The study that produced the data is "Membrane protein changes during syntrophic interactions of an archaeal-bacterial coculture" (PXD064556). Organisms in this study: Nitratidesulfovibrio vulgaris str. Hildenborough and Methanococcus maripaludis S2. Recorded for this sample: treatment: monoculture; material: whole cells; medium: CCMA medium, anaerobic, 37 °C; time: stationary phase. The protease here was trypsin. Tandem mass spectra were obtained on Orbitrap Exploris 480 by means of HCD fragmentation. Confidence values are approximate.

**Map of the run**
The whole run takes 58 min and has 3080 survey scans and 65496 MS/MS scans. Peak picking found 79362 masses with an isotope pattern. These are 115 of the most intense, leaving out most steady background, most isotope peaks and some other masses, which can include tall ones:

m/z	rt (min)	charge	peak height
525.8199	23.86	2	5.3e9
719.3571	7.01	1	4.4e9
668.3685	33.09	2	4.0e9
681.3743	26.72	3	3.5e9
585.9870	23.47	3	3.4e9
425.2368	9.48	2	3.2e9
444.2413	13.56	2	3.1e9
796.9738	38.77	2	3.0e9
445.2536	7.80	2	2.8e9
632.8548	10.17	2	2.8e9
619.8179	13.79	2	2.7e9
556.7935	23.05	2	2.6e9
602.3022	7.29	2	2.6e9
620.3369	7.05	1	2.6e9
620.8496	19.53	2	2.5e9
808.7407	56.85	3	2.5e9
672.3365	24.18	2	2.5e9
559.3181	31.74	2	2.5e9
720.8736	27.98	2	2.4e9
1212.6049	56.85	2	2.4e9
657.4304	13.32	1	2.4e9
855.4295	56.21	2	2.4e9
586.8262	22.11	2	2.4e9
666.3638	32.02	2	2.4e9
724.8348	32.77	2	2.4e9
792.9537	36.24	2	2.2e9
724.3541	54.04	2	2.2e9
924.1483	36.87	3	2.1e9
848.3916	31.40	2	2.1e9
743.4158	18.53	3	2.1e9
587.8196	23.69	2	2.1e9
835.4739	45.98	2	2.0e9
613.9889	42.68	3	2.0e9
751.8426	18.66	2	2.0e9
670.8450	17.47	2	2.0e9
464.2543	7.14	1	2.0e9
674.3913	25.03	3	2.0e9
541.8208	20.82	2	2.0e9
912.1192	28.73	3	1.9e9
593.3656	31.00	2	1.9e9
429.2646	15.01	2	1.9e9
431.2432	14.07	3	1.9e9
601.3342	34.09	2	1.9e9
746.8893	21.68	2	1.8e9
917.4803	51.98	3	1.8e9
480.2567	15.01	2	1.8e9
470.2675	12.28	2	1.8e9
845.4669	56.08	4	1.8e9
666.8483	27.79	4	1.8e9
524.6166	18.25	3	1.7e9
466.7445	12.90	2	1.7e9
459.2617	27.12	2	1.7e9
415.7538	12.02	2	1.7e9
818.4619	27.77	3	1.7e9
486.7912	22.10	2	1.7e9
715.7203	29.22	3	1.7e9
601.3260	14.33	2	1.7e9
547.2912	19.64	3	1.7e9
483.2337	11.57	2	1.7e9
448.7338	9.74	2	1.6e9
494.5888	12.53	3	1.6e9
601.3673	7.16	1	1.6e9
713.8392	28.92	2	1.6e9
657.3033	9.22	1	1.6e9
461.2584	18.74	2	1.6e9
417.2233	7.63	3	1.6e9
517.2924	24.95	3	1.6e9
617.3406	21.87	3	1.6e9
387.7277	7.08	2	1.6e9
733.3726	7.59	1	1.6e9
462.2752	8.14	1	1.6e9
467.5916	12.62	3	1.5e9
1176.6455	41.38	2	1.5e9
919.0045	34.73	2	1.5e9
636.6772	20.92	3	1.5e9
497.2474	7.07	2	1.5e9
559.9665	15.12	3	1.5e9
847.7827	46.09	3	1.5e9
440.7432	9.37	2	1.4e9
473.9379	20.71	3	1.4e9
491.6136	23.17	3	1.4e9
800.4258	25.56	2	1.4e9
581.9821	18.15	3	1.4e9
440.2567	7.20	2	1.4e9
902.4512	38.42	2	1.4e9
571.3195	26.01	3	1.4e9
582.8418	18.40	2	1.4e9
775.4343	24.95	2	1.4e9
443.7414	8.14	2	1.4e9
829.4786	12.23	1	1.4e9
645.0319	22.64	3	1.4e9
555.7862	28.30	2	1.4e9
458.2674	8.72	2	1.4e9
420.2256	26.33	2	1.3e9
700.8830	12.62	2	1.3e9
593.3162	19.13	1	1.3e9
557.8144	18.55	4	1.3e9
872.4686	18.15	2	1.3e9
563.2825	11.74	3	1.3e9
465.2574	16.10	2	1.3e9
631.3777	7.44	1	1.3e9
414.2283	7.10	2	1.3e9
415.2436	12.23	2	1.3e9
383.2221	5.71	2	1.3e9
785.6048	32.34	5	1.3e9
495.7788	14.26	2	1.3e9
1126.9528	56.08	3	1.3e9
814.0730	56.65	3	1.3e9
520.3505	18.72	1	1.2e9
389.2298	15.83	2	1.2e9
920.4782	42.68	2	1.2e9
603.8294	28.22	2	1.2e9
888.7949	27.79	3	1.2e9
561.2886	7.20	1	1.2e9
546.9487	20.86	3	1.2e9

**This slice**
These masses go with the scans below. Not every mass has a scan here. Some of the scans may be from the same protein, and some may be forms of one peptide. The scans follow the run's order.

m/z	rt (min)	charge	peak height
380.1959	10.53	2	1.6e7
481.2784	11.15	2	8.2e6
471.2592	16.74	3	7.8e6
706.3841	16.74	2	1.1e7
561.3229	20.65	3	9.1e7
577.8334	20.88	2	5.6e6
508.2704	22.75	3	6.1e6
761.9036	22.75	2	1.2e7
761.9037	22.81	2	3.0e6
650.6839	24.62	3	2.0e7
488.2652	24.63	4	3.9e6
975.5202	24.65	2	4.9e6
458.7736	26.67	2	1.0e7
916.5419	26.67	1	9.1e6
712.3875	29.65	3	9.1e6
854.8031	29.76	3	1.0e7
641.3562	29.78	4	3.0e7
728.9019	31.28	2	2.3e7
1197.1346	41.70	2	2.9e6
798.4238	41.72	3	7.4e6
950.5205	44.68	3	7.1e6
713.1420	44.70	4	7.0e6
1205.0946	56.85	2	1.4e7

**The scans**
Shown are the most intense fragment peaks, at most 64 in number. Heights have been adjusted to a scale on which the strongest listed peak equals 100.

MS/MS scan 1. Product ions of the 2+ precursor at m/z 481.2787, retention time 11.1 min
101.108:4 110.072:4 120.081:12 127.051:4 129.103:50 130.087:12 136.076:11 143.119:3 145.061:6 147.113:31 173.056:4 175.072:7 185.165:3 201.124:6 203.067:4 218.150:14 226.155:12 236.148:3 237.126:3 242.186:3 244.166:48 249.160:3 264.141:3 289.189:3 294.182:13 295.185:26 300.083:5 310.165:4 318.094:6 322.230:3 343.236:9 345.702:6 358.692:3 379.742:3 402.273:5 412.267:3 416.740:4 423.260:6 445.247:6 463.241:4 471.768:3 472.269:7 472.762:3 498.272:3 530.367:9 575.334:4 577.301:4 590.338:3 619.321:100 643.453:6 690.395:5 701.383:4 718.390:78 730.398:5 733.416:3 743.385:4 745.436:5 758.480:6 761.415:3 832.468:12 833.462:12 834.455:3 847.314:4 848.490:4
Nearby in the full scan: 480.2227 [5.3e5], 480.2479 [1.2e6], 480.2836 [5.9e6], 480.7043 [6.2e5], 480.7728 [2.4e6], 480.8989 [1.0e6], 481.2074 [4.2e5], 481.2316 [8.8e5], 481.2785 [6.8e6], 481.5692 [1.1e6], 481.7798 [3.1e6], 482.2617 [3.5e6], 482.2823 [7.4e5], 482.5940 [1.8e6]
Candidates, best first:
1) DSDIKLAAK isolated at M+1	probable
Peak assignments:
- 147.113: y1 +K
- 218.150: y2 +A
- 289.189: y3 +A
- 402.273: y4 +L
- 530.367: y5 +K
- 643.453: y6 +I
- 322.230: y6²⁺
- 758.480: y7 +D
- 379.742: y7²⁺
- 423.260: y8²⁺ +S
- 203.067: b2 +DS
- 318.094: b3 +D
- 129.103: y1-H2O
- 130.087: y1-NH3
- 201.124: y2-NH3
- 300.083: b3-H2O
- 175.072: a2
- 471.768: p-H2O²⁺
- 101.108: immonium K
- 472.269: p-H2O²⁺ 13C

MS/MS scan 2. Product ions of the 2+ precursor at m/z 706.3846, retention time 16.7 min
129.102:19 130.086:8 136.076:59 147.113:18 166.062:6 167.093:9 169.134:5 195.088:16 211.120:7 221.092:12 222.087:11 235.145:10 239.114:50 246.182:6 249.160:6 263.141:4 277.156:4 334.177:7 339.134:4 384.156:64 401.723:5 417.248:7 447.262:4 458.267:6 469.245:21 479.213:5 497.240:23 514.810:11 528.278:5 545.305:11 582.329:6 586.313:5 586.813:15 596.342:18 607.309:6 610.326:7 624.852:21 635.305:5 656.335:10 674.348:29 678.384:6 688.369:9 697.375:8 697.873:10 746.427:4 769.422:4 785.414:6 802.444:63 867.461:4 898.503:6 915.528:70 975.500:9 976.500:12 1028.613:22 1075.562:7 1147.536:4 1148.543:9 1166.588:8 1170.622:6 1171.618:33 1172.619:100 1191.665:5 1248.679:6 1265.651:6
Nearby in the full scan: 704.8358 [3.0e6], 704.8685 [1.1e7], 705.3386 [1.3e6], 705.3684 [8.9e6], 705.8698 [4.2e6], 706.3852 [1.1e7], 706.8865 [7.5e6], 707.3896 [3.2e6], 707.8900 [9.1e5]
Candidates, best first:
1) YGYIIKEQGNVK	confident
Peak assignments:
- 147.113: y1 +K
- 246.182: y2 +V
- 417.248: y4 +GN
- 545.305: y5 +Q
- 674.348: y6 +E
- 802.444: y7 +K
- 401.723: y7²⁺
- 915.528: y8 +I
- 458.267: y8²⁺
- 1028.613: y9 +I
- 514.810: y9²⁺
- 1191.665: y10 +Y
- 596.342: y10²⁺
- 624.852: y11²⁺ +G
- 221.092: b2 +YG
- 384.156: b3 +Y
- 497.240: b4 +I
- 610.326: b5 +I
- 867.461: b7 +KE
- 1166.588: b10 +QGN
- 1265.651: b11 +V
- 129.102: y1-H2O
- 130.086: y1-NH3
- 528.278: y5-NH3
- 656.335: y6-H2O
- 785.414: y7-NH3
- 898.503: y8-NH3
- 469.245: a4
- 582.329: a5
- 697.375: p-H2O²⁺
- 697.873: p-NH3²⁺
- 249.160: YI-CO internal
- 277.156: YI internal
- 334.177: GYI internal
- 447.262: GYII internal
- 136.076: immonium Y

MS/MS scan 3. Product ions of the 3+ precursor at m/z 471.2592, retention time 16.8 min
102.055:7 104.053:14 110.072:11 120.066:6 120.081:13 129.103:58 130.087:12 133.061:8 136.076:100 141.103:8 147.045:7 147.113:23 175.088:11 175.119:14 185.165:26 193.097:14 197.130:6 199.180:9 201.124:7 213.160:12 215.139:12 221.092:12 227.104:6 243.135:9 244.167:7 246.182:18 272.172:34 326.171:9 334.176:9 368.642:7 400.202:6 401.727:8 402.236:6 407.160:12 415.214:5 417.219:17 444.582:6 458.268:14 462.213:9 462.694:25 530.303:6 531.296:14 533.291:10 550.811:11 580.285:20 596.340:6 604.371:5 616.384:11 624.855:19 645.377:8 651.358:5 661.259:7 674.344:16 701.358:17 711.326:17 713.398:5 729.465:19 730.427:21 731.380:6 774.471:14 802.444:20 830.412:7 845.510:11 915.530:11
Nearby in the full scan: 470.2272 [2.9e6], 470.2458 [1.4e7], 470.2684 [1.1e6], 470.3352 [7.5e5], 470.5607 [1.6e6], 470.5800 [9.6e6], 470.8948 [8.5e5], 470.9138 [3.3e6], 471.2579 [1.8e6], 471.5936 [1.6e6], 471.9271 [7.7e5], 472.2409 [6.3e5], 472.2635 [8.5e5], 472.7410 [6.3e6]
Same neutral mass as scan 2, at another charge and at about the same time. The peaks in common include scan 2's y2, y6, y7, y7²⁺, y8, y8²⁺, y10²⁺ and y11²⁺.
Candidates, best first:
1) YGYIIKEQGNVK	confident
Peak assignments:
- 147.113: y1 +K
- 246.182: y2 +V
- 674.344: y6
- 802.444: y7 +K
- 401.727: y7²⁺
- 915.530: y8 +I
- 458.268: y8²⁺
- 596.340: y10²⁺ +YI
- 624.855: y11²⁺ +G
- 221.092: b2 +YG
- 129.103: y1-H2O
- 130.087: y1-NH3
- 193.097: a2
- 334.176: GYI internal
- 102.055: immonium E
- 136.076: immonium Y

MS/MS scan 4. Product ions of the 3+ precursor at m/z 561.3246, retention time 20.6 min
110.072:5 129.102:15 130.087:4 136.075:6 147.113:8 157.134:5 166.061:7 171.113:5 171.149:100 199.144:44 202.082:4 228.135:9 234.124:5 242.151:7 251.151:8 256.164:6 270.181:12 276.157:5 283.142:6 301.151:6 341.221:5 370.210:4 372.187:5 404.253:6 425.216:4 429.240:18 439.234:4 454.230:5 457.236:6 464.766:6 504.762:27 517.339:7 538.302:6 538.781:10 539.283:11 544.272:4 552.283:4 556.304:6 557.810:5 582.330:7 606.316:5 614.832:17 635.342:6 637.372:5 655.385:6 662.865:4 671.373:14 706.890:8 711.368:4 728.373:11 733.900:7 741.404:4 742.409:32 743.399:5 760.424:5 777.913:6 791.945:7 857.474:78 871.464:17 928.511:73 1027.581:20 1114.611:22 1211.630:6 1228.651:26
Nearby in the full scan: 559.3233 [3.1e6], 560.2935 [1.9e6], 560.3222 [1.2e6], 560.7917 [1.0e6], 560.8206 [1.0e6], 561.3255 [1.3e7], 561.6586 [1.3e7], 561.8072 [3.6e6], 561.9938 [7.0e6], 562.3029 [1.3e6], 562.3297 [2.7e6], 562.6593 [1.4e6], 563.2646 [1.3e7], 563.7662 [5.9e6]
Candidates, best first:
1) VVAAINSVAPNELKEK	confident
Peak assignments:
- 147.113: y1 +K
- 276.157: y2 +E
- 404.253: y3 +K
- 517.339: y4 +L
- 760.424: y6 +NE
- 857.474: y7 +P
- 429.240: y7²⁺
- 928.511: y8 +A
- 1027.581: y9 +V
- 1114.611: y10 +S
- 557.810: y10²⁺
- 1228.651: y11 +N
- 614.832: y11²⁺
- 671.373: y12²⁺ +I
- 706.890: y13²⁺ +A
- 742.409: y14²⁺ +A
- 791.945: y15²⁺ +V
- 199.144: b2 +VV
- 270.181: b3 +A
- 341.221: b4 +A
- 655.385: b7 +INS
- 129.102: y1-H2O
- 130.087: y1-NH3
- 743.399: y6-NH3
- 1211.630: y11-NH3
- 606.316: y11-NH3²⁺
- 662.865: y12-NH3²⁺
- 733.900: y14-NH3²⁺
- 637.372: b7-H2O
- 171.149: a2
- 171.113: VA internal
- 202.082: NS internal
- 228.135: IN internal
- 242.151: VAA internal
- 256.164: AAI internal
- 283.142: APN internal
- 301.151: NSV internal
- 370.210: AAIN internal
- 372.187: NSVA internal
- 454.230: PNEL internal
- 711.368: PNELKE internal

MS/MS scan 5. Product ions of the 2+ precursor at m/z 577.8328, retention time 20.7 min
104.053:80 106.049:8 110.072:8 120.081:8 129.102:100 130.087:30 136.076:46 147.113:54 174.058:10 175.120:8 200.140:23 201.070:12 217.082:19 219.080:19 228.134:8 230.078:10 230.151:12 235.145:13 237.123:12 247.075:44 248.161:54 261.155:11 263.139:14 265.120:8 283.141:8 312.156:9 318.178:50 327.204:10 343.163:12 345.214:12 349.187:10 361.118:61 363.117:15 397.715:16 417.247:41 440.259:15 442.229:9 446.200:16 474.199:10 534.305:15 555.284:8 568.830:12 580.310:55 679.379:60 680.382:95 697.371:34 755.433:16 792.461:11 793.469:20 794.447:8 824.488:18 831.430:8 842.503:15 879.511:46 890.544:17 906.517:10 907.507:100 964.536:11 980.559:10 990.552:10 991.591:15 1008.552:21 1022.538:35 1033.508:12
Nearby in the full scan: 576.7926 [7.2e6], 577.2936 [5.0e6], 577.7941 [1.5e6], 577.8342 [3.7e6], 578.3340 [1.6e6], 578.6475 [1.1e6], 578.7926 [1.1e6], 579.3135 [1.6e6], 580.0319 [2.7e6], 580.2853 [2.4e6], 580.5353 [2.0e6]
Candidates, best first:
1) YTLRYPITK	confident
Peak assignments:
- 147.113: y1 +K
- 248.161: y2 +T
- 890.544: y7
- 991.591: y8 +T
- 265.120: b2 +YT
- 534.305: b4 +LR
- 697.371: b5 +Y
- 349.187: b5²⁺
- 397.715: b6²⁺ +P
- 907.507: b7 +I
- 1008.552: b8 +T
- 129.102: y1-H2O
- 130.087: y1-NH3
- 230.151: y2-H2O
- 990.552: b8-H2O
- 237.123: a2
- 879.511: a7
- 980.559: a8
- 568.830: p-H2O²⁺
- 136.076: immonium Y
Probably co-isolated: MDNIVYVGNK [z=2] - b2 247.075, y2 261.155, y3 318.178, b3 361.118, y4 417.247, y5 580.310, y6 679.379, y7 792.461

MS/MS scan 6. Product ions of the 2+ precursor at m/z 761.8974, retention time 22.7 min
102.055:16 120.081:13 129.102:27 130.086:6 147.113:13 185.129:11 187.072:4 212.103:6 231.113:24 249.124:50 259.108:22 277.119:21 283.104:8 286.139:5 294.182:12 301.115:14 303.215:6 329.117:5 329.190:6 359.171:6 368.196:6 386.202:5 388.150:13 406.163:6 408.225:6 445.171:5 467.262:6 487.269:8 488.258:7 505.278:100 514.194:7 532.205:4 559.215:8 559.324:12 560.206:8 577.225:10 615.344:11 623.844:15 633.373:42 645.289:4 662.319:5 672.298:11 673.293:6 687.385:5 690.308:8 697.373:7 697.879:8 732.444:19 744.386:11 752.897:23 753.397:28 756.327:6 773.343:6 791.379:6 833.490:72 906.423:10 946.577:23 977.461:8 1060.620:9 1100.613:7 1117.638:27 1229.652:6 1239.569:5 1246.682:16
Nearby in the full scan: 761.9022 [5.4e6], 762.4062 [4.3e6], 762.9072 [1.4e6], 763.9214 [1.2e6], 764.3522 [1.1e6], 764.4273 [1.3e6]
Candidates, best first:
1) EFEGNITVKPNFK	confident
Peak assignments:
- 147.113: y1 +K
- 294.182: y2 +F
- 408.225: y3 +N
- 505.278: y4 +P
- 633.373: y5 +K
- 732.444: y6 +V
- 833.490: y7 +T
- 946.577: y8 +I
- 1060.620: y9 +N
- 1117.638: y10 +G
- 559.324: y10²⁺
- 1246.682: y11 +E
- 623.844: y11²⁺
- 697.373: y12²⁺ +F
- 277.119: b2 +EF
- 406.163: b3 +E
- 577.225: b5 +GN
- 690.308: b6 +I
- 129.102: y1-H2O
- 130.086: y1-NH3
- 487.269: y4-H2O
- 1100.613: y10-NH3
- 1229.652: y11-NH3
- 259.108: b2-H2O
- 388.150: b3-H2O
- 445.171: b4-H2O
- 559.215: b5-H2O
- 672.298: b6-H2O
- 773.343: b7-H2O
- 102.055: a1
- 249.124: a2
- 662.319: a6
- 752.897: p-H2O²⁺
- 187.072: EG internal
- 212.103: PN internal
- 283.104: EGN-H2O internal
- 301.115: EGN internal
- 359.171: PNF internal
- 386.202: GNIT internal
- 120.081: immonium F
- 697.879: y12²⁺ 13C
- 753.397: p-H2O²⁺ 13C

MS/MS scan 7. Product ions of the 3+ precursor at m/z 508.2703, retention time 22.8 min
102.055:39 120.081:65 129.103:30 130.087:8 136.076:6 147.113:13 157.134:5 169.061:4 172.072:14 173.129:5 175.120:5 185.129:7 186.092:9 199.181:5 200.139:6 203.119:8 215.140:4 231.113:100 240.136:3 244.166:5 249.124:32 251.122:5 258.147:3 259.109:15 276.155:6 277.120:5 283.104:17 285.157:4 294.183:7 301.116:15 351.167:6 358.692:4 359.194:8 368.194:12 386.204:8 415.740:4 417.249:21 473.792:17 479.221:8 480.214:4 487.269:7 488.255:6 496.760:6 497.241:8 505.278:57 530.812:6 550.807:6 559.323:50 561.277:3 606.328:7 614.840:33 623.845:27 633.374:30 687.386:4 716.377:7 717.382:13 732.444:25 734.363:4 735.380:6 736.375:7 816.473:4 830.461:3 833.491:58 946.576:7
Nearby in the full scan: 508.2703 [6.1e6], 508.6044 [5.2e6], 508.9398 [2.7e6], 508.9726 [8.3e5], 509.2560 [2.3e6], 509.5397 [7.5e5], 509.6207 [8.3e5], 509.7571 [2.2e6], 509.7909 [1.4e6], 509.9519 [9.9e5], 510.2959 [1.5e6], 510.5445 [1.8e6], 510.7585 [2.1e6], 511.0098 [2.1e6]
The same neutral mass as scan 6, at another charge and at about the same time. Shared peaks include scan 6's y2, y4, y5, y6, y7, y8, y10²⁺ and y11²⁺.
Candidates, best first:
1) EFEGNITVKPNFK	confident
Peak assignments:
- 147.113: y1 +K
- 294.183: y2 +F
- 505.278: y4 +PN
- 633.374: y5 +K
- 732.444: y6 +V
- 833.491: y7 +T
- 417.249: y7²⁺
- 946.576: y8 +I
- 473.792: y8²⁺
- 530.812: y9²⁺ +N
- 559.323: y10²⁺ +G
- 623.845: y11²⁺ +E
- 277.120: b2 +EF
- 129.103: y1-H2O
- 130.087: y1-NH3
- 487.269: y4-H2O
- 488.255: y4-NH3
- 550.807: y10-NH3²⁺
- 614.840: y11-H2O²⁺
- 259.109: b2-H2O
- 102.055: a1
- 249.124: a2
- 172.072: GN internal
- 215.140: IT internal
- 283.104: EGN-H2O internal
- 285.157: GNI internal
- 301.116: EGN internal
- 386.204: GNIT internal
- 120.081: immonium F

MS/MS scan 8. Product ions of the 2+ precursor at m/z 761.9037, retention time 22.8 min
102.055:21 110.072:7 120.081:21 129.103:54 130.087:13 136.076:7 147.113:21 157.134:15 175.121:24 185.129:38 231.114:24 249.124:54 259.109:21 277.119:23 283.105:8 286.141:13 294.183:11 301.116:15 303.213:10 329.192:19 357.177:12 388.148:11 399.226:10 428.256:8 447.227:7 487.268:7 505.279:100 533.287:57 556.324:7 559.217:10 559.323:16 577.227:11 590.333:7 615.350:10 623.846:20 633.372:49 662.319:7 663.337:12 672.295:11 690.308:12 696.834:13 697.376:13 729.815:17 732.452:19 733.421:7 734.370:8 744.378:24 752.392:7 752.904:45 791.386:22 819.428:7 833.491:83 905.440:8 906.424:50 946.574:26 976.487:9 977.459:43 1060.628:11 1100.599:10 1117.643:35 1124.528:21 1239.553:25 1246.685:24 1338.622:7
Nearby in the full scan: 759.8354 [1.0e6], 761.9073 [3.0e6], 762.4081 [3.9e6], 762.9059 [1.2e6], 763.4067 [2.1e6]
Same neutral mass as scan 7, at another charge and at about the same time. Shared peaks include scan 7's y1, y2, y4, y5, y7, y8, y10²⁺ and y11²⁺.
Candidates, best first:
1) EFEGNITVKPNFK	confident
Peak assignments:
- 147.113: y1 +K
- 294.183: y2 +F
- 505.279: y4 +PN
- 633.372: y5 +K
- 833.491: y7 +TV
- 946.574: y8 +I
- 1060.628: y9 +N
- 1117.643: y10 +G
- 559.323: y10²⁺
- 1246.685: y11 +E
- 623.846: y11²⁺
- 697.376: y12²⁺ +F
- 277.119: b2 +EF
- 577.227: b5 +EGN
- 690.308: b6 +I
- 129.103: y1-H2O
- 130.087: y1-NH3
- 487.268: y4-H2O
- 259.109: b2-H2O
- 388.148: b3-H2O
- 559.217: b5-H2O
- 672.295: b6-H2O
- 102.055: a1
- 249.124: a2
- 662.319: a6
- 752.904: p-H2O²⁺
- 283.105: EGN-H2O internal
- 301.116: EGN internal
- 120.081: immonium F
Probably co-isolated: IAVDFANGATTNAEK [z=2] - b2 185.129, b4 399.226, y6 663.337, y7 734.370, y9 905.440

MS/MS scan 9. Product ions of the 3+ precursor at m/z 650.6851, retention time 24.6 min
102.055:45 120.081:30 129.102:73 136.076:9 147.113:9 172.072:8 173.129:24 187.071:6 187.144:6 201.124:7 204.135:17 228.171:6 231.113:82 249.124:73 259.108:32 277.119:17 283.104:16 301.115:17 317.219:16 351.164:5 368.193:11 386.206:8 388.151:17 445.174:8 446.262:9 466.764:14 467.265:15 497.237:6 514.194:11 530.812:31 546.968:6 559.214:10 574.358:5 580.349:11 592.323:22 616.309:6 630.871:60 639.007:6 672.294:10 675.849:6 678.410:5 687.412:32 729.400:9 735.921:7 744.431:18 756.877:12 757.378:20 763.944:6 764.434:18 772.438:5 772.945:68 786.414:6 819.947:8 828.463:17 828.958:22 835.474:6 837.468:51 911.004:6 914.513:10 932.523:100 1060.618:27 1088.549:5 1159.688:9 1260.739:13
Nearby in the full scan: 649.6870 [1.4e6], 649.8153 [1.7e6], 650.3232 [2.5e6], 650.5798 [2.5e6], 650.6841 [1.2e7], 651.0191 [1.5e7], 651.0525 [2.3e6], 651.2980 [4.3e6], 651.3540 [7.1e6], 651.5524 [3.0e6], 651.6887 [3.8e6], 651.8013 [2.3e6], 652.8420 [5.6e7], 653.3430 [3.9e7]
Relative to scan 8, the neutral mass is about 427.24 Da heavier. The peaks in common include that scan's b2 and y1. Shifted by that mass, divided by the ion's charge: scan 8's y4 to 932.523 (y8 here), y5 to 1060.618 (y9 here), y7 to 1260.739 (y11 here), y10²⁺ to 772.945 (y14²⁺ here), y11²⁺ to 837.468 (y15²⁺ here).
Candidates, best first:
1) EFEGNITVKPNFKELGK	confident
Peak assignments:
- 147.113: y1 +K
- 204.135: y2 +G
- 317.219: y3 +L
- 446.262: y4 +E
- 574.358: y5 +K
- 835.474: y7 +NF
- 932.523: y8 +P
- 466.764: y8²⁺
- 1060.618: y9 +K
- 530.812: y9²⁺
- 1159.688: y10 +V
- 580.349: y10²⁺
- 1260.739: y11 +T
- 630.871: y11²⁺
- 687.412: y12²⁺ +I
- 744.431: y13²⁺ +N
- 772.945: y14²⁺ +G
- 837.468: y15²⁺ +E
- 911.004: y16²⁺ +F
- 277.119: b2 +EF
- 129.102: y1-H2O
- 914.513: y8-H2O
- 678.410: y12-H2O²⁺
- 735.921: y13-NH3²⁺
- 763.944: y14-H2O²⁺
- 764.434: y14-NH3²⁺
- 828.463: y15-H2O²⁺
- 828.958: y15-NH3²⁺
- 259.108: b2-H2O
- 388.151: b3-H2O
- 445.174: b4-H2O
- 559.214: b5-H2O
- 672.294: b6-H2O
- 102.055: a1
- 249.124: a2
- 172.072: GN internal
- 173.129: TV-CO internal
- 187.071: EG internal
- 201.124: TV internal
- 228.171: VK internal
- 283.104: EGN-H2O internal
- 301.115: EGN internal
- 386.206: GNIT internal
- 616.309: PNFKE internal
- 729.400: PNFKEL internal
- 120.081: immonium F
- 467.265: y8²⁺ 13C

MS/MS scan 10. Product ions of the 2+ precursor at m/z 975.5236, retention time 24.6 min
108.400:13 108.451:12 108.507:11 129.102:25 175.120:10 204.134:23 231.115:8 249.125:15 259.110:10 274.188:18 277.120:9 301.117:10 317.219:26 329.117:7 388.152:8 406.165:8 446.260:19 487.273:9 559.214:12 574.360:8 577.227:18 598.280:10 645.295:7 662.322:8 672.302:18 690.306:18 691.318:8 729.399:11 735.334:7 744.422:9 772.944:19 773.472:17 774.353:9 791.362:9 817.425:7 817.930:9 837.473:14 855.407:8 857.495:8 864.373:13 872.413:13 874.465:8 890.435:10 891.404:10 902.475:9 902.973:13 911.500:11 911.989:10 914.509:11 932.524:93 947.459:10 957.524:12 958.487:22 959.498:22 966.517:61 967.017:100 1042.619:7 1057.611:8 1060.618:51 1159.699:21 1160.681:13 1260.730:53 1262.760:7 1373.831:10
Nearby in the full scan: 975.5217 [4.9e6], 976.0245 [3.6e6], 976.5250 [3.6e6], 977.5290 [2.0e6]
Same neutral mass as scan 9, in a different charge state and at about the same time. The peaks in common include that scan's y5, y8, y9, y10, y11, y13²⁺, y14²⁺ and y15²⁺.
Candidates, best first:
1) EFEGNITVKPNFKELGK	confident
Peak assignments:
- 204.134: y2 +GK
- 317.219: y3 +L
- 446.260: y4 +E
- 574.360: y5 +K
- 932.524: y8 +PNF
- 1060.618: y9 +K
- 1159.699: y10 +V
- 1260.730: y11 +T
- 1373.831: y12 +I
- 744.422: y13²⁺ +N
- 772.944: y14²⁺ +G
- 837.473: y15²⁺ +E
- 277.120: b2 +EF
- 406.165: b3 +E
- 577.227: b5 +GN
- 690.306: b6 +I
- 791.362: b7 +T
- 890.435: b8 +V
- 817.425: b14²⁺
- 902.475: b16²⁺ +LG
- 129.102: y1-H2O
- 914.509: y8-H2O
- 1042.619: y9-H2O
- 259.110: b2-H2O
- 388.152: b3-H2O
- 559.214: b5-H2O
- 672.302: b6-H2O
- 872.413: b8-H2O
- 249.125: a2
- 662.322: a6
- 966.517: p-H2O²⁺
- 967.017: p-NH3²⁺
- 301.117: EGN internal
- 729.399: PNFKEL internal
- 817.930: b14²⁺ 13C
- 902.973: b16²⁺ 13C

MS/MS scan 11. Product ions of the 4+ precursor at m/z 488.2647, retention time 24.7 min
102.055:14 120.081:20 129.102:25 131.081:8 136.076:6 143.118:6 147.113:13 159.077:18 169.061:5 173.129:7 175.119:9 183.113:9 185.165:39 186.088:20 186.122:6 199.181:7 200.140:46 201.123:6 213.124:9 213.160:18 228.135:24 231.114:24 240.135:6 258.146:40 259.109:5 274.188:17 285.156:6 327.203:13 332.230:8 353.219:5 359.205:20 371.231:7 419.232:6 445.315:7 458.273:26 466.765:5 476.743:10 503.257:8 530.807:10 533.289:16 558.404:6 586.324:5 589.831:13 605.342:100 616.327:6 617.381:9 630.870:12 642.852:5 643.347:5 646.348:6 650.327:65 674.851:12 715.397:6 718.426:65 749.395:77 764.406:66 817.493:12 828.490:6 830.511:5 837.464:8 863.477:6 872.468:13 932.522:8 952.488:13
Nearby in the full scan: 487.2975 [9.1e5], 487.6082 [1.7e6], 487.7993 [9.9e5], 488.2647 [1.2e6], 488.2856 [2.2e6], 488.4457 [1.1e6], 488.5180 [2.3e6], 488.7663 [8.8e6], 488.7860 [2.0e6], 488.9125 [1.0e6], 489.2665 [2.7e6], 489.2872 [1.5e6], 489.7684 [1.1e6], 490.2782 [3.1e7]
The same neutral mass as scan 9, in a different charge state and at about the same time. The peaks in common include that scan's y1, y8, y8²⁺, y9²⁺, y11²⁺ and y15²⁺.
Candidates, best first:
1) EFEGNITVKPNFKELGK	probable
Peak assignments:
- 147.113: y1 +K
- 932.522: y8
- 466.765: y8²⁺
- 530.807: y9²⁺ +K
- 630.870: y11²⁺ +TV
- 837.464: y15²⁺
- 129.102: y1-H2O
- 186.122: y2-H2O
- 259.109: b2-H2O
- 102.055: a1
- 120.081: immonium F
Probably co-isolated: NLVFNDVR [z=2] - y1 175.119, b2 228.135, y2 274.188, b3 327.203, y4 503.257, y5 650.327, y6 749.395

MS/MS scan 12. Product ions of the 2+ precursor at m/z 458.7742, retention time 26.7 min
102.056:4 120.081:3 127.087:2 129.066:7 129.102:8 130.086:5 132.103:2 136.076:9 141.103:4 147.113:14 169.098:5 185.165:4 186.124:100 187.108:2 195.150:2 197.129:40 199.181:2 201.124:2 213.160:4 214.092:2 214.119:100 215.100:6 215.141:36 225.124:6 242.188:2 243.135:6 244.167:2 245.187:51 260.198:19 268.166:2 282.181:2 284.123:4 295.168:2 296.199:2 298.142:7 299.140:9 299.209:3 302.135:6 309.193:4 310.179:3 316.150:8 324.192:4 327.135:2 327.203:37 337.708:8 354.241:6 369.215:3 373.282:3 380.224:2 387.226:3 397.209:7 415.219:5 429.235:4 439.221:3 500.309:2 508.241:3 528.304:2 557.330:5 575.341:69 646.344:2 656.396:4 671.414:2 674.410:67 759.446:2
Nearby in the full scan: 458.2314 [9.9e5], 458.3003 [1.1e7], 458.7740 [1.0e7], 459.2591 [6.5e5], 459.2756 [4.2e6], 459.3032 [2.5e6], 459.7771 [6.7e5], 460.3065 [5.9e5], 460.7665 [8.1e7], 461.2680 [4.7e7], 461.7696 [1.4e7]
Candidates, best first:
1) EIVDSILK	probable
Peak assignments:
- 147.113: y1 +K
- 260.198: y2 +L
- 373.282: y3 +I
- 575.341: y5 +DS
- 674.410: y6 +V
- 337.708: y6²⁺
- 243.135: b2 +EI
- 129.102: y1-H2O
- 130.086: y1-NH3
- 242.188: y2-H2O
- 557.330: y5-H2O
- 656.396: y6-H2O
- 225.124: b2-H2O
- 324.192: b3-H2O
- 439.221: b4-H2O
- 102.056: a1
- 215.141: a2
- 284.123: VDS-H2O internal
- 298.142: DSI-H2O internal
- 302.135: VDS internal
- 316.150: DSI internal
- 415.219: IVDS internal
- 429.235: DSIL internal

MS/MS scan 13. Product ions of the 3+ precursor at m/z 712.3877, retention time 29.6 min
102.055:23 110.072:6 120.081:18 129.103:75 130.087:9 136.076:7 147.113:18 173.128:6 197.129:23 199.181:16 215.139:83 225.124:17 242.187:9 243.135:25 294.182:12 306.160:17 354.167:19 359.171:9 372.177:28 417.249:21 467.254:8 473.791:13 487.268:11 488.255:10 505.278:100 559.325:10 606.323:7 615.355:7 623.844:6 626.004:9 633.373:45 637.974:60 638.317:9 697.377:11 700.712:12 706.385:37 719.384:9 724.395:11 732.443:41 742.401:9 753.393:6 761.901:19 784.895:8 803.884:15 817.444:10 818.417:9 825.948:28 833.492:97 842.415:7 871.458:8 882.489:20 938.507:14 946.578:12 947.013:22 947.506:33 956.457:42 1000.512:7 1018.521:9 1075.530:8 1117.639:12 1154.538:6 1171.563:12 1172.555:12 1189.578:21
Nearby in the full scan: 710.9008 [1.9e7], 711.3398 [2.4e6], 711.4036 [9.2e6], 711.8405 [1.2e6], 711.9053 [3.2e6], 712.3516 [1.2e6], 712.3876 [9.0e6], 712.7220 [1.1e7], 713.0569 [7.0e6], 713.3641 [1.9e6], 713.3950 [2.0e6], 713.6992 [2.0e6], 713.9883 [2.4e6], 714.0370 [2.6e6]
Relative to scan 8, this peptide measures about 612.35 Da heavier. Recurring here: scan 8's y4, y5, y7, y8, y10, y10²⁺, y11²⁺ and y12²⁺. Moved by the same mass: that scan's b5 to 1189.578 (b10 here).
Candidates, best first:
1) EIELKEFEGNITVKPNFK	confident
Peak assignments:
- 147.113: y1 +K
- 294.182: y2 +F
- 505.278: y4 +PN
- 633.373: y5 +K
- 732.443: y6 +V
- 833.492: y7 +T
- 417.249: y7²⁺
- 946.578: y8 +I
- 473.791: y8²⁺
- 1117.639: y10 +GN
- 559.325: y10²⁺
- 623.844: y11²⁺ +E
- 697.377: y12²⁺ +F
- 761.901: y13²⁺ +E
- 825.948: y14²⁺ +K
- 882.489: y15²⁺ +L
- 947.013: y16²⁺ +E
- 243.135: b2 +EI
- 372.177: b3 +E
- 742.401: b6 +LKE
- 1018.521: b8 +FE
- 1075.530: b9 +G
- 1189.578: b10 +N
- 129.103: y1-H2O
- 130.087: y1-NH3
- 487.268: y4-H2O
- 488.255: y4-NH3
- 753.393: y13-NH3²⁺
- 938.507: y16-NH3²⁺
- 225.124: b2-H2O
- 354.167: b3-H2O
- 467.254: b4-H2O
- 724.395: b6-H2O
- 871.458: b7-H2O
- 1171.563: b10-H2O
- 1172.555: b10-NH3
- 102.055: a1
- 215.139: a2
- 706.385: p-H2O³⁺
- 242.187: LK internal
- 359.171: PNF internal
- 120.081: immonium F
- 947.506: y16²⁺ 13C

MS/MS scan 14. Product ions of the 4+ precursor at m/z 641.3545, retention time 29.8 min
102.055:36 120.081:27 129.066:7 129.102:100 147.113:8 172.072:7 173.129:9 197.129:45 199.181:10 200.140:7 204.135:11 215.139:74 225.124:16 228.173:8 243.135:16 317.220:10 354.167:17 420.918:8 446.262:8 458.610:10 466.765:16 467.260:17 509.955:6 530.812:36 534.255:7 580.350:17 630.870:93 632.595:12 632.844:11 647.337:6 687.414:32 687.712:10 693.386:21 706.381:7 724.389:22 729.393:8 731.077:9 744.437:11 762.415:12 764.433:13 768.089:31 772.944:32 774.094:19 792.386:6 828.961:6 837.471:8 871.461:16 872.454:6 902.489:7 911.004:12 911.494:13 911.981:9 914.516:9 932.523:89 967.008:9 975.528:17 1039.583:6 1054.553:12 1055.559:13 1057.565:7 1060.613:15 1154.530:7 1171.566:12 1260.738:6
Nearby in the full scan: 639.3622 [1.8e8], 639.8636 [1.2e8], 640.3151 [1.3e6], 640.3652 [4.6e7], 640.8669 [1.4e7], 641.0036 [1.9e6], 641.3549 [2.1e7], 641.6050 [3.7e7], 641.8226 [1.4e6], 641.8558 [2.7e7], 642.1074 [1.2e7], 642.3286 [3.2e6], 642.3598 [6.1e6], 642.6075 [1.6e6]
Against scan 13, this peptide measures about 427.25 Da heavier. The peaks in common include that scan's b2 and y1. Moved by the same mass, divided by the ion's charge: scan 13's y4 to 932.523 (y8 here), y5 to 1060.613 (y9 here), y7 to 1260.738 (y11 here), y7²⁺ to 630.870 (y11²⁺ here), y8²⁺ to 687.414 (y12²⁺ here).
Candidates, best first:
1) EIELKEFEGNITVKPNFKELGK	confident
Peak assignments:
- 147.113: y1 +K
- 204.135: y2 +G
- 317.220: y3 +L
- 446.262: y4 +E
- 932.523: y8
- 466.765: y8²⁺
- 1060.613: y9 +K
- 530.812: y9²⁺
- 580.350: y10²⁺ +V
- 1260.738: y11 +T
- 630.870: y11²⁺
- 420.918: y11³⁺
- 687.414: y12²⁺ +I
- 458.610: y12³⁺
- 744.437: y13²⁺ +N
- 772.944: y14²⁺ +G
- 837.471: y15²⁺ +E
- 911.004: y16²⁺ +F
- 975.528: y17²⁺ +E
- 1039.583: y18²⁺ +K
- 693.386: y18³⁺
- 731.077: y19³⁺ +L
- 774.094: y20³⁺ +E
- 243.135: b2 +EI
- 706.381: b18³⁺
- 129.102: y1-H2O
- 914.516: y8-H2O
- 764.433: y14-NH3²⁺
- 828.961: y15-NH3²⁺
- 902.489: y16-NH3²⁺
- 967.008: y17-NH3²⁺
- 225.124: b2-H2O
- 354.167: b3-H2O
- 724.389: b6-H2O
- 871.461: b7-H2O
- 872.454: b7-NH3
- 1171.566: b10-H2O
- 102.055: a1
- 215.139: a2
- 172.072: GN internal
- 228.173: VK internal
- 534.255: KEFE internal
- 729.393: PNFKEL internal
- 120.081: immonium F

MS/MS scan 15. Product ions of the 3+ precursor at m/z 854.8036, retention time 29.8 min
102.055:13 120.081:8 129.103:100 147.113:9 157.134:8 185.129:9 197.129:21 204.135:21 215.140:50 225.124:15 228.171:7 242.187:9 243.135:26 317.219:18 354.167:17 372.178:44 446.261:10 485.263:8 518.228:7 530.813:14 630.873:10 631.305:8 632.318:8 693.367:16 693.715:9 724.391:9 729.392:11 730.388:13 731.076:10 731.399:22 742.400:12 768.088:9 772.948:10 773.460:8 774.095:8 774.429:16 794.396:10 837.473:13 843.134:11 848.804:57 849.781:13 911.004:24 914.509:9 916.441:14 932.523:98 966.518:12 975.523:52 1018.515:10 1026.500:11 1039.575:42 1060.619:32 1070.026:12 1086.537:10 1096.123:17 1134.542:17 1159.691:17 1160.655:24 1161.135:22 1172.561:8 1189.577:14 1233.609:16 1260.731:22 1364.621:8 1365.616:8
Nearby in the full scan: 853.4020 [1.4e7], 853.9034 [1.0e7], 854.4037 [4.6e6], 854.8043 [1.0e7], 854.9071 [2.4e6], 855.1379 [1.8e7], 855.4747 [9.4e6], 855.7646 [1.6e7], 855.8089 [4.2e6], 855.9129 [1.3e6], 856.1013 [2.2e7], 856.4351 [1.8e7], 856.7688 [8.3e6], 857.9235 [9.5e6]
Same neutral mass as scan 14, in a different charge state and at about the same time. Recurring here: scan 14's y11²⁺, y14²⁺, y15²⁺, y16²⁺, y17²⁺, y18²⁺, y19³⁺ and y20³⁺.
Candidates, best first:
1) EIELKEFEGNITVKPNFKELGK	confident
Peak assignments:
- 147.113: y1 +K
- 204.135: y2 +G
- 317.219: y3 +L
- 446.261: y4 +E
- 932.523: y8
- 1060.619: y9 +K
- 530.813: y9²⁺
- 1159.691: y10 +V
- 1260.731: y11 +T
- 630.873: y11²⁺
- 772.948: y14²⁺ +GNI
- 837.473: y15²⁺ +E
- 911.004: y16²⁺ +F
- 975.523: y17²⁺ +E
- 1039.575: y18²⁺ +K
- 1096.123: y19²⁺ +L
- 731.076: y19³⁺
- 774.095: y20³⁺ +E
- 243.135: b2 +EI
- 372.178: b3 +E
- 485.263: b4 +L
- 742.400: b6 +KE
- 1018.515: b8 +FE
- 1189.577: b10 +GN
- 129.103: y1-H2O
- 914.509: y8-H2O
- 966.518: y17-H2O²⁺
- 225.124: b2-H2O
- 354.167: b3-H2O
- 724.391: b6-H2O
- 1172.561: b10-NH3
- 102.055: a1
- 215.140: a2
- 848.804: p-H2O³⁺
- 228.171: VK internal
- 242.187: LK internal
- 729.392: PNFKEL internal
- 120.081: immonium F
- 774.429: y20³⁺ 13C

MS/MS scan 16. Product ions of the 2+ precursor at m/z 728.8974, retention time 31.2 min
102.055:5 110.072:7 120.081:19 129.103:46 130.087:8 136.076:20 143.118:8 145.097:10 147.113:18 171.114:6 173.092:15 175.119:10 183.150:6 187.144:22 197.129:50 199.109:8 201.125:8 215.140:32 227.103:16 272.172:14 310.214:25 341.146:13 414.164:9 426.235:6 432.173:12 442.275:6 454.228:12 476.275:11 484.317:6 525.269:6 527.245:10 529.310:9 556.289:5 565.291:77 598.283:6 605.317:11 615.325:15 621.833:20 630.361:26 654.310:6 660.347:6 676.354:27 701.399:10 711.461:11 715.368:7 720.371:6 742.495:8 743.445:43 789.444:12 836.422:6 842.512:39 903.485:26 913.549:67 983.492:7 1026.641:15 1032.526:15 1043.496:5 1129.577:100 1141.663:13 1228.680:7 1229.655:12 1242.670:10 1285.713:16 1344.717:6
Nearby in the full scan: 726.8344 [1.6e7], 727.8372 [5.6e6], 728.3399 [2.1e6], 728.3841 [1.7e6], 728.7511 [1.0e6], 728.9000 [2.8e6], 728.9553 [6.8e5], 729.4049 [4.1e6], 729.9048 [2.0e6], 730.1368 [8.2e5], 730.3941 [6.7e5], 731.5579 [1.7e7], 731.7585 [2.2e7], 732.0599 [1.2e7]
Candidates, best first:
1) ITLPENIAETVEK	confident
Peak assignments:
- 147.113: y1 +K
- 476.275: y4 +TVE
- 605.317: y5 +E
- 676.354: y6 +A
- 789.444: y7 +I
- 903.485: y8 +N
- 1032.526: y9 +E
- 1129.577: y10 +P
- 565.291: y10²⁺
- 1242.670: y11 +L
- 621.833: y11²⁺
- 215.140: b2 +IT
- 129.103: y1-H2O
- 130.087: y1-NH3
- 556.289: y10-H2O²⁺
- 197.129: b2-H2O
- 310.214: b3-H2O
- 187.144: a2
- 199.109: PE-CO internal
- 201.125: TV internal
- 227.103: PE internal
- 341.146: PEN internal
- 454.228: LPEN internal
- 525.269: PENIA internal
- 654.310: PENIAE internal
- 102.055: immonium E

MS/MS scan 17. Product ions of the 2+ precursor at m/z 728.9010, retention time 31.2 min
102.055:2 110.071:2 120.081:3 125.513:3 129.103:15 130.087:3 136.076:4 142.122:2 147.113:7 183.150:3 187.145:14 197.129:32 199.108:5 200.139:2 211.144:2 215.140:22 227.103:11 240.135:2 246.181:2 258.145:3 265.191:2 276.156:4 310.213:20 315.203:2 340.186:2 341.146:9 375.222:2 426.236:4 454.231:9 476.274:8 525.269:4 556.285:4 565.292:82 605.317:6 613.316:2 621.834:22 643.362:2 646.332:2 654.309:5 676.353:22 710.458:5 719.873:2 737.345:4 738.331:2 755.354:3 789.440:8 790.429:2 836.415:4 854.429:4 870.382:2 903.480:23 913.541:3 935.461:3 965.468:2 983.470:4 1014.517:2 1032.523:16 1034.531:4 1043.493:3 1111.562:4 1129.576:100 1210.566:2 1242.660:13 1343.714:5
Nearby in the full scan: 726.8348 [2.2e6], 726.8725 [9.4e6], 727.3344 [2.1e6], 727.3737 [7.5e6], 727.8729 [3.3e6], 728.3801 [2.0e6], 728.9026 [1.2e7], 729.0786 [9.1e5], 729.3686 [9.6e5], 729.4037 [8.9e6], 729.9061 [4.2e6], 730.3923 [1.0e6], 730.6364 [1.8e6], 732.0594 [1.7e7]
Same precursor as scan 16 and at about the same time. The peaks in common include scan 16's y6, y7, y8, y9, y10, y10²⁺, y11 and y11²⁺.
Candidates, best first:
1) ITLPENIAETVEK	confident
Peak assignments:
- 147.113: y1 +K
- 276.156: y2 +E
- 375.222: y3 +V
- 476.274: y4 +T
- 605.317: y5 +E
- 676.353: y6 +A
- 789.440: y7 +I
- 903.480: y8 +N
- 1032.523: y9 +E
- 1129.576: y10 +P
- 565.292: y10²⁺
- 1242.660: y11 +L
- 621.834: y11²⁺
- 1343.714: y12 +T
- 215.140: b2 +IT
- 129.103: y1-H2O
- 130.087: y1-NH3
- 258.145: y2-H2O
- 1014.517: y9-H2O
- 1111.562: y10-H2O
- 556.285: y10-H2O²⁺
- 613.316: y11-NH3²⁺
- 197.129: b2-H2O
- 310.213: b3-H2O
- 187.145: a2
- 183.150: LP-CO internal
- 199.108: PE-CO internal
- 211.144: LP internal
- 227.103: PE internal
- 340.186: LPE internal
- 341.146: PEN internal
- 454.231: LPEN internal
- 525.269: PENIA internal
- 654.309: PENIAE internal
- 102.055: immonium E

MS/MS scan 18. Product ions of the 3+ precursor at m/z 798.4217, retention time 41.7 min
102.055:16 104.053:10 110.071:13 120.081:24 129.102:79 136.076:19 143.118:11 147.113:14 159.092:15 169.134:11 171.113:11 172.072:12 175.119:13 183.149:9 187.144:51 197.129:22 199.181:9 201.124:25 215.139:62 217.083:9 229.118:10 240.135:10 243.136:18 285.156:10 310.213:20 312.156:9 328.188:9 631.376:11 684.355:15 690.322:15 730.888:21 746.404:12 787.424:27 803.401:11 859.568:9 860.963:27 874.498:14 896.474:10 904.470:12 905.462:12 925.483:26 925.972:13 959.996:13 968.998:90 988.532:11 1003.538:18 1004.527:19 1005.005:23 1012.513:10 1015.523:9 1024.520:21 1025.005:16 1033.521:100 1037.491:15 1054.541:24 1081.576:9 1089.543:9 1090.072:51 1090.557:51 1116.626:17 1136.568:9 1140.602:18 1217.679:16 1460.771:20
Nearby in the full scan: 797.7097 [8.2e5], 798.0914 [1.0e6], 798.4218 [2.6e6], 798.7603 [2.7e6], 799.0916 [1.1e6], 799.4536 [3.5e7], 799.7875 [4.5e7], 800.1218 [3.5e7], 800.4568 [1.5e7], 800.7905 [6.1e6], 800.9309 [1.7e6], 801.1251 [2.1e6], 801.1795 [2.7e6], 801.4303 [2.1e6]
Candidates, best first:
1) LTIESEFINETLEKDTEIIR	confident
Peak assignments:
- 175.119: y1 +R
- 631.376: y5
- 746.404: y6 +D
- 874.498: y7 +K
- 1003.538: y8 +E
- 1116.626: y9 +L
- 1217.679: y10 +T
- 1460.771: y12 +NE
- 730.888: y12²⁺
- 787.424: y13²⁺ +I
- 860.963: y14²⁺ +F
- 925.483: y15²⁺ +E
- 968.998: y16²⁺ +S
- 1033.521: y17²⁺ +E
- 1090.072: y18²⁺ +I
- 1140.602: y19²⁺ +T
- 215.139: b2 +LT
- 959.996: y16-H2O²⁺
- 1024.520: y17-H2O²⁺
- 1025.005: y17-NH3²⁺
- 197.129: b2-H2O
- 310.213: b3-H2O
- 187.144: a2
- 217.083: ES internal
- 243.136: IE internal
- 102.055: immonium E
- 120.081: immonium F

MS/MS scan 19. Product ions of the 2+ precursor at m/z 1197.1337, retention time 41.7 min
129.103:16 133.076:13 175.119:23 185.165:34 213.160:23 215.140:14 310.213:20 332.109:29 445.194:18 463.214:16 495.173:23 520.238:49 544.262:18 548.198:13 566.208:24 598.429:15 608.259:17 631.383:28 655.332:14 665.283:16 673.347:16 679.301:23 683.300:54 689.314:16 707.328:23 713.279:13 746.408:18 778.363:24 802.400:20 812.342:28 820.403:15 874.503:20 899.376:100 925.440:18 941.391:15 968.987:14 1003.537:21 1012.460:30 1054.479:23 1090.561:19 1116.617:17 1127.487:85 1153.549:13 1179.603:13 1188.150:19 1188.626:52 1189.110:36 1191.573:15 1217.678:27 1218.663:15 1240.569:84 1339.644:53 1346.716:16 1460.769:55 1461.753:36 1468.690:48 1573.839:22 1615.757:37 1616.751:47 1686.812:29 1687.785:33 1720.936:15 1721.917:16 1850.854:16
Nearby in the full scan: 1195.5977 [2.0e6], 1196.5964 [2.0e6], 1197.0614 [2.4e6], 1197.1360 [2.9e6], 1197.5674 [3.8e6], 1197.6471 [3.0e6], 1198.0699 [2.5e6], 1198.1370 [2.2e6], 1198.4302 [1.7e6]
The same neutral mass as scan 18, at another charge and at about the same time. Recurring here: scan 18's y5, y6, y7, y8, y9, y10, y12 and y16²⁺.
Candidates, best first:
1) LTIESEFINETLEKDTEIIR	confident
Peak assignments:
- 175.119: y1 +R
- 631.383: y5
- 746.408: y6 +D
- 874.503: y7 +K
- 1003.537: y8 +E
- 1116.617: y9 +L
- 1217.678: y10 +T
- 1346.716: y11 +E
- 1460.769: y12 +N
- 1573.839: y13 +I
- 1720.936: y14 +F
- 968.987: y16²⁺ +SE
- 215.140: b2 +LT
- 673.347: b6
- 820.403: b7 +F
- 310.213: b3-H2O
- 655.332: b6-H2O
- 802.400: b7-H2O
- 1188.626: p-NH3²⁺
Probably co-isolated: LVSDEYAFEVIDISEYGNSDK [z=2] - b2 213.160, y4 463.214, y5 520.238, b5 544.262, y6 683.300, b6 707.328, b7 778.363, y7 812.342, y8 899.376, y9 1012.460, b9 1054.479, y10 1127.487, b10 1153.549, y11 1240.569, y12 1339.644, y13 1468.690, y14 1615.757

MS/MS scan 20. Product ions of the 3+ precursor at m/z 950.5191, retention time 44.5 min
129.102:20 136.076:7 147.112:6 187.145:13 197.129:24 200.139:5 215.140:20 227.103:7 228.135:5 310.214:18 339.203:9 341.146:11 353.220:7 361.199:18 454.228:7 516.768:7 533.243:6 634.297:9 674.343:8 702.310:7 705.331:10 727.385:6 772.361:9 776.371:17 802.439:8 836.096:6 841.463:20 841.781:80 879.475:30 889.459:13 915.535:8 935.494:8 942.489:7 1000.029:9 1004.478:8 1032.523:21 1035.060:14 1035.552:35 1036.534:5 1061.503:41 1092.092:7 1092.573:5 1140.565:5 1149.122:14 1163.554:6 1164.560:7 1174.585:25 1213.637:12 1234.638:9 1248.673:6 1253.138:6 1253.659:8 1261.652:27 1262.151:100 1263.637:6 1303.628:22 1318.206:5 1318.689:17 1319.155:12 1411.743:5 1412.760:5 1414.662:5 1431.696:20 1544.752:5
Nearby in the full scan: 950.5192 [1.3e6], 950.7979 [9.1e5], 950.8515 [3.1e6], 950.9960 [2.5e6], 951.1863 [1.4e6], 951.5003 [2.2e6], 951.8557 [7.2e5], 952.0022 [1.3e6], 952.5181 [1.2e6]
Relative to scan 17, the neutral mass is about 1392.75 Da heavier. The peaks in common include scan 17's b2 and y1. Shifted by that mass, divided by the ion's charge: scan 17's y10²⁺ to 1261.652 (y22²⁺ here), y11²⁺ to 1318.206 (y23²⁺ here).
Candidates, best first:
1) ITLPENIAETVEKYGYIIKEQGNVK	probable
Peak assignments:
- 147.112: y1 +K
- 674.343: y6
- 802.439: y7 +K
- 915.535: y8 +I
- 1248.673: y11 +GYI
- 1411.743: y12 +Y
- 1035.060: y18²⁺
- 1261.652: y22²⁺
- 1318.206: y23²⁺ +L
- 215.140: b2 +IT
- 129.102: y1-H2O
- 1253.138: y22-NH3²⁺
- 197.129: b2-H2O
- 310.214: b3-H2O
- 187.145: a2
- 136.076: immonium Y
Probably co-isolated: LGVSIQELGDIAATGDWR [z=2] - y2 361.199, y4 533.243, y6 705.331, y7 776.371, y9 1004.478, y10 1061.503, y11 1174.585, y12 1303.628

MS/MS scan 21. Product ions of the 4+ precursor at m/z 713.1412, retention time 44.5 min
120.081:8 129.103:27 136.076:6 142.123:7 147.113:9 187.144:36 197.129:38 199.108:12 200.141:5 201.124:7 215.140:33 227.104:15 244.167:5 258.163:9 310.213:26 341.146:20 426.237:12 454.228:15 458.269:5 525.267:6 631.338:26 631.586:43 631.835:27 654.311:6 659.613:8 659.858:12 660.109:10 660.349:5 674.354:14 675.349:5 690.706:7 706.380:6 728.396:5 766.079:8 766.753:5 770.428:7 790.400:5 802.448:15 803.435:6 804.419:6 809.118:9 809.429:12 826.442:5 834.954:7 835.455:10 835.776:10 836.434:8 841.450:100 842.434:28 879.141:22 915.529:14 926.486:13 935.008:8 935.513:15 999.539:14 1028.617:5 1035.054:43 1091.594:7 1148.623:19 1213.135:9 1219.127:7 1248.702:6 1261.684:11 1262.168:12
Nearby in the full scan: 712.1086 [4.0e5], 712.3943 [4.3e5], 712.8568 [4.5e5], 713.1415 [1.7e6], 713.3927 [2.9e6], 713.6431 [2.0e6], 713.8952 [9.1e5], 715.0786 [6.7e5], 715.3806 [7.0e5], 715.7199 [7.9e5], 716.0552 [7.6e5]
The same neutral mass as scan 20, in a different charge state and at about the same time. Shared peaks include that scan's b2, y1, y6, y7, y8 and y18²⁺.
Candidates, best first:
1) ITLPENIAETVEKYGYIIKEQGNVK	confident
Peak assignments:
- 147.113: y1 +K
- 674.354: y6
- 802.448: y7 +K
- 915.529: y8 +I
- 458.269: y8²⁺
- 1028.617: y9 +I
- 1248.702: y11 +GY
- 706.380: y12²⁺ +Y
- 770.428: y13²⁺ +K
- 834.954: y14²⁺ +E
- 935.008: y16²⁺ +TV
- 999.539: y17²⁺ +E
- 1035.054: y18²⁺ +A
- 1091.594: y19²⁺ +I
- 1148.623: y20²⁺ +N
- 766.079: y20³⁺
- 1213.135: y21²⁺ +E
- 1261.684: y22²⁺ +P
- 841.450: y22³⁺
- 631.338: y22⁴⁺
- 879.141: y23³⁺ +L
- 215.140: b2 +IT
- 129.103: y1-H2O
- 826.442: y14-NH3²⁺
- 926.486: y16-NH3²⁺
- 197.129: b2-H2O
- 310.213: b3-H2O
- 835.455: b8-NH3
- 187.144: a2
- 199.108: PE-CO internal
- 201.124: TV internal
- 227.104: PE internal
- 341.146: PEN internal
- 454.228: LPEN internal
- 525.267: PENIA internal
- 654.311: PENIAE internal
- 136.076: immonium Y
- 631.586: y22⁴⁺ 13C
- 631.835: y22⁴⁺ 13C2
- 935.513: y16²⁺ 13C

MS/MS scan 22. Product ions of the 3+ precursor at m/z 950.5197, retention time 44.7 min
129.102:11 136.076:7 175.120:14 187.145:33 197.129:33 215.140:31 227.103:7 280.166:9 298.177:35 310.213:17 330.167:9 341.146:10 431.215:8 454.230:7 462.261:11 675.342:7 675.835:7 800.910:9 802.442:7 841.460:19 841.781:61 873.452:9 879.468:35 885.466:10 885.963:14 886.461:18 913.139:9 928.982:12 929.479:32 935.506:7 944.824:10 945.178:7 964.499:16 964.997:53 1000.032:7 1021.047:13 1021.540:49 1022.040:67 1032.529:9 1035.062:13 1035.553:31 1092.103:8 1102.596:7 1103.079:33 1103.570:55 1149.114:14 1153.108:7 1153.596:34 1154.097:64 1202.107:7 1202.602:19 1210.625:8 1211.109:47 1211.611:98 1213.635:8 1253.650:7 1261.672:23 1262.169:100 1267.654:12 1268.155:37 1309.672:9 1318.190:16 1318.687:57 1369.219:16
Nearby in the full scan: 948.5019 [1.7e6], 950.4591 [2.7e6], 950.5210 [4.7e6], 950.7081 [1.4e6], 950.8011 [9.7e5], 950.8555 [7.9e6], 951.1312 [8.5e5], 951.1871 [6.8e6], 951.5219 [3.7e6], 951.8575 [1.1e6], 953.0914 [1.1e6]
The same neutral mass as scan 21, at another charge and at about the same time. Shared peaks include scan 21's b2, y7, y18²⁺ and y22²⁺.
Candidates, best first:
1) ITLPENIAETVEKYGYIIKEQGNVK	possible
Peak assignments:
- 802.442: y7
- 1035.062: y18²⁺
- 1261.672: y22²⁺
- 1318.190: y23²⁺ +L
- 215.140: b2 +IT
- 1153.108: b20²⁺
- 129.102: y1-H2O
- 1309.672: y23-NH3²⁺
- 197.129: b2-H2O
- 310.213: b3-H2O
- 964.499: b9-NH3
- 187.145: a2
- 944.824: p-NH3³⁺
- 136.076: immonium Y

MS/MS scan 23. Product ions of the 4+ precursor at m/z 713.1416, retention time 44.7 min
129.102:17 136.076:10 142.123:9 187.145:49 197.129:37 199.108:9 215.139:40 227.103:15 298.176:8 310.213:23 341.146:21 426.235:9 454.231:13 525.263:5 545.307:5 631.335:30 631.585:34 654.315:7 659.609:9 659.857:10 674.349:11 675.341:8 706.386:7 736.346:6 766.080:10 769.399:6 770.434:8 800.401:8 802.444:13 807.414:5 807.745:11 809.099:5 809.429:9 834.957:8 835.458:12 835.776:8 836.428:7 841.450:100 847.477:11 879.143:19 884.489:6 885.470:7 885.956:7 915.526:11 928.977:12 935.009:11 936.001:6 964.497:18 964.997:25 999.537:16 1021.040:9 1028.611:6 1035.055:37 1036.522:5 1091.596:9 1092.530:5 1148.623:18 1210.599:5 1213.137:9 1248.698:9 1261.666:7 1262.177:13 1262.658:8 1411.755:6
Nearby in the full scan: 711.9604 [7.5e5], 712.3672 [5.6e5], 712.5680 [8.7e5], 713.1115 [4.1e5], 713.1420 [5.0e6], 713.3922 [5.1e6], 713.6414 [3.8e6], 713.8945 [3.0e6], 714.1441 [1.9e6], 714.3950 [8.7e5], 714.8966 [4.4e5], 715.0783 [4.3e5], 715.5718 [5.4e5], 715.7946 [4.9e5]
Same precursor as scan 21 and at about the same time. Shared peaks include scan 21's y19²⁺, y20²⁺, y20³⁺, y21²⁺, y22²⁺, y22³⁺, y22⁴⁺ and y23³⁺.
Candidates, best first:
1) ITLPENIAETVEKYGYIIKEQGNVK	confident
Peak assignments:
- 545.307: y5
- 674.349: y6 +E
- 802.444: y7 +K
- 915.526: y8 +I
- 1028.611: y9 +I
- 1248.698: y11 +GY
- 1411.755: y12 +Y
- 706.386: y12²⁺
- 770.434: y13²⁺ +K
- 834.957: y14²⁺ +E
- 884.489: y15²⁺ +V
- 935.009: y16²⁺ +T
- 999.537: y17²⁺ +E
- 1035.055: y18²⁺ +A
- 1091.596: y19²⁺ +I
- 1148.623: y20²⁺ +N
- 766.080: y20³⁺
- 1213.137: y21²⁺ +E
- 809.099: y21³⁺
- 1261.666: y22²⁺ +P
- 841.450: y22³⁺
- 631.335: y22⁴⁺
- 879.143: y23³⁺ +L
- 659.609: y23⁴⁺
- 215.139: b2 +IT
- 129.102: y1-H2O
- 197.129: b2-H2O
- 310.213: b3-H2O
- 835.458: b8-NH3
- 964.497: b9-NH3
- 187.145: a2
- 199.108: PE-CO internal
- 227.103: PE internal
- 341.146: PEN internal
- 454.231: LPEN internal
- 654.315: PENIAE internal
- 136.076: immonium Y
- 631.585: y22⁴⁺ 13C
- 659.857: y23⁴⁺ 13C
- 809.429: y21³⁺ 13C
- 1262.177: y22²⁺ 13C

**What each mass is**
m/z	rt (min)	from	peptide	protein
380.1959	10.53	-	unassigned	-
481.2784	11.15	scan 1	DSDIKLAAK isolated at M+1	-
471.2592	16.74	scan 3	YGYIIKEQGNVK	ileS
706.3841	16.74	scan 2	YGYIIKEQGNVK	ileS
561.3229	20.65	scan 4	VVAAINSVAPNELKEK	ileS
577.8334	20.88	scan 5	YTLRYPITK	ileS
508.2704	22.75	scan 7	EFEGNITVKPNFK	ileS
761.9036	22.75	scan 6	EFEGNITVKPNFK	ileS
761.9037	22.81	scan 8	EFEGNITVKPNFK	ileS
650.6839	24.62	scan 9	EFEGNITVKPNFKELGK	ileS
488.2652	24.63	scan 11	EFEGNITVKPNFKELGK	ileS
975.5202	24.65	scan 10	EFEGNITVKPNFKELGK	ileS
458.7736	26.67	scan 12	EIVDSILK	ileS
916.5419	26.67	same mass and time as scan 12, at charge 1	EIVDSILK	ileS
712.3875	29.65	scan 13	EIELKEFEGNITVKPNFK	ileS
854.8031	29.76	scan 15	EIELKEFEGNITVKPNFKELGK	ileS
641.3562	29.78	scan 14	EIELKEFEGNITVKPNFKELGK	ileS
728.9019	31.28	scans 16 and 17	ITLPENIAETVEK	ileS
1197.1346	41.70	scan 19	LTIESEFINETLEKDTEIIR	ileS
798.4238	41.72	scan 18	LTIESEFINETLEKDTEIIR	ileS
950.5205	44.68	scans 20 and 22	ITLPENIAETVEKYGYIIKEQGNVK	ileS
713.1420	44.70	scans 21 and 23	ITLPENIAETVEKYGYIIKEQGNVK	ileS
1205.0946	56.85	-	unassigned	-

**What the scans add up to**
- Scans 2, 3, 4, 5, 6, 7, 8, 9, 10, 11, 12, 13, 14, 15, 16, 17, 18, 19, 20, 21 and 23: 11 peptides of Isoleucine--tRNA ligase (ileS, Q6LX78). These scans cover residues 788-815, 822-877 and 886-901 of its 1034 residues. Scan 22 may belong here too.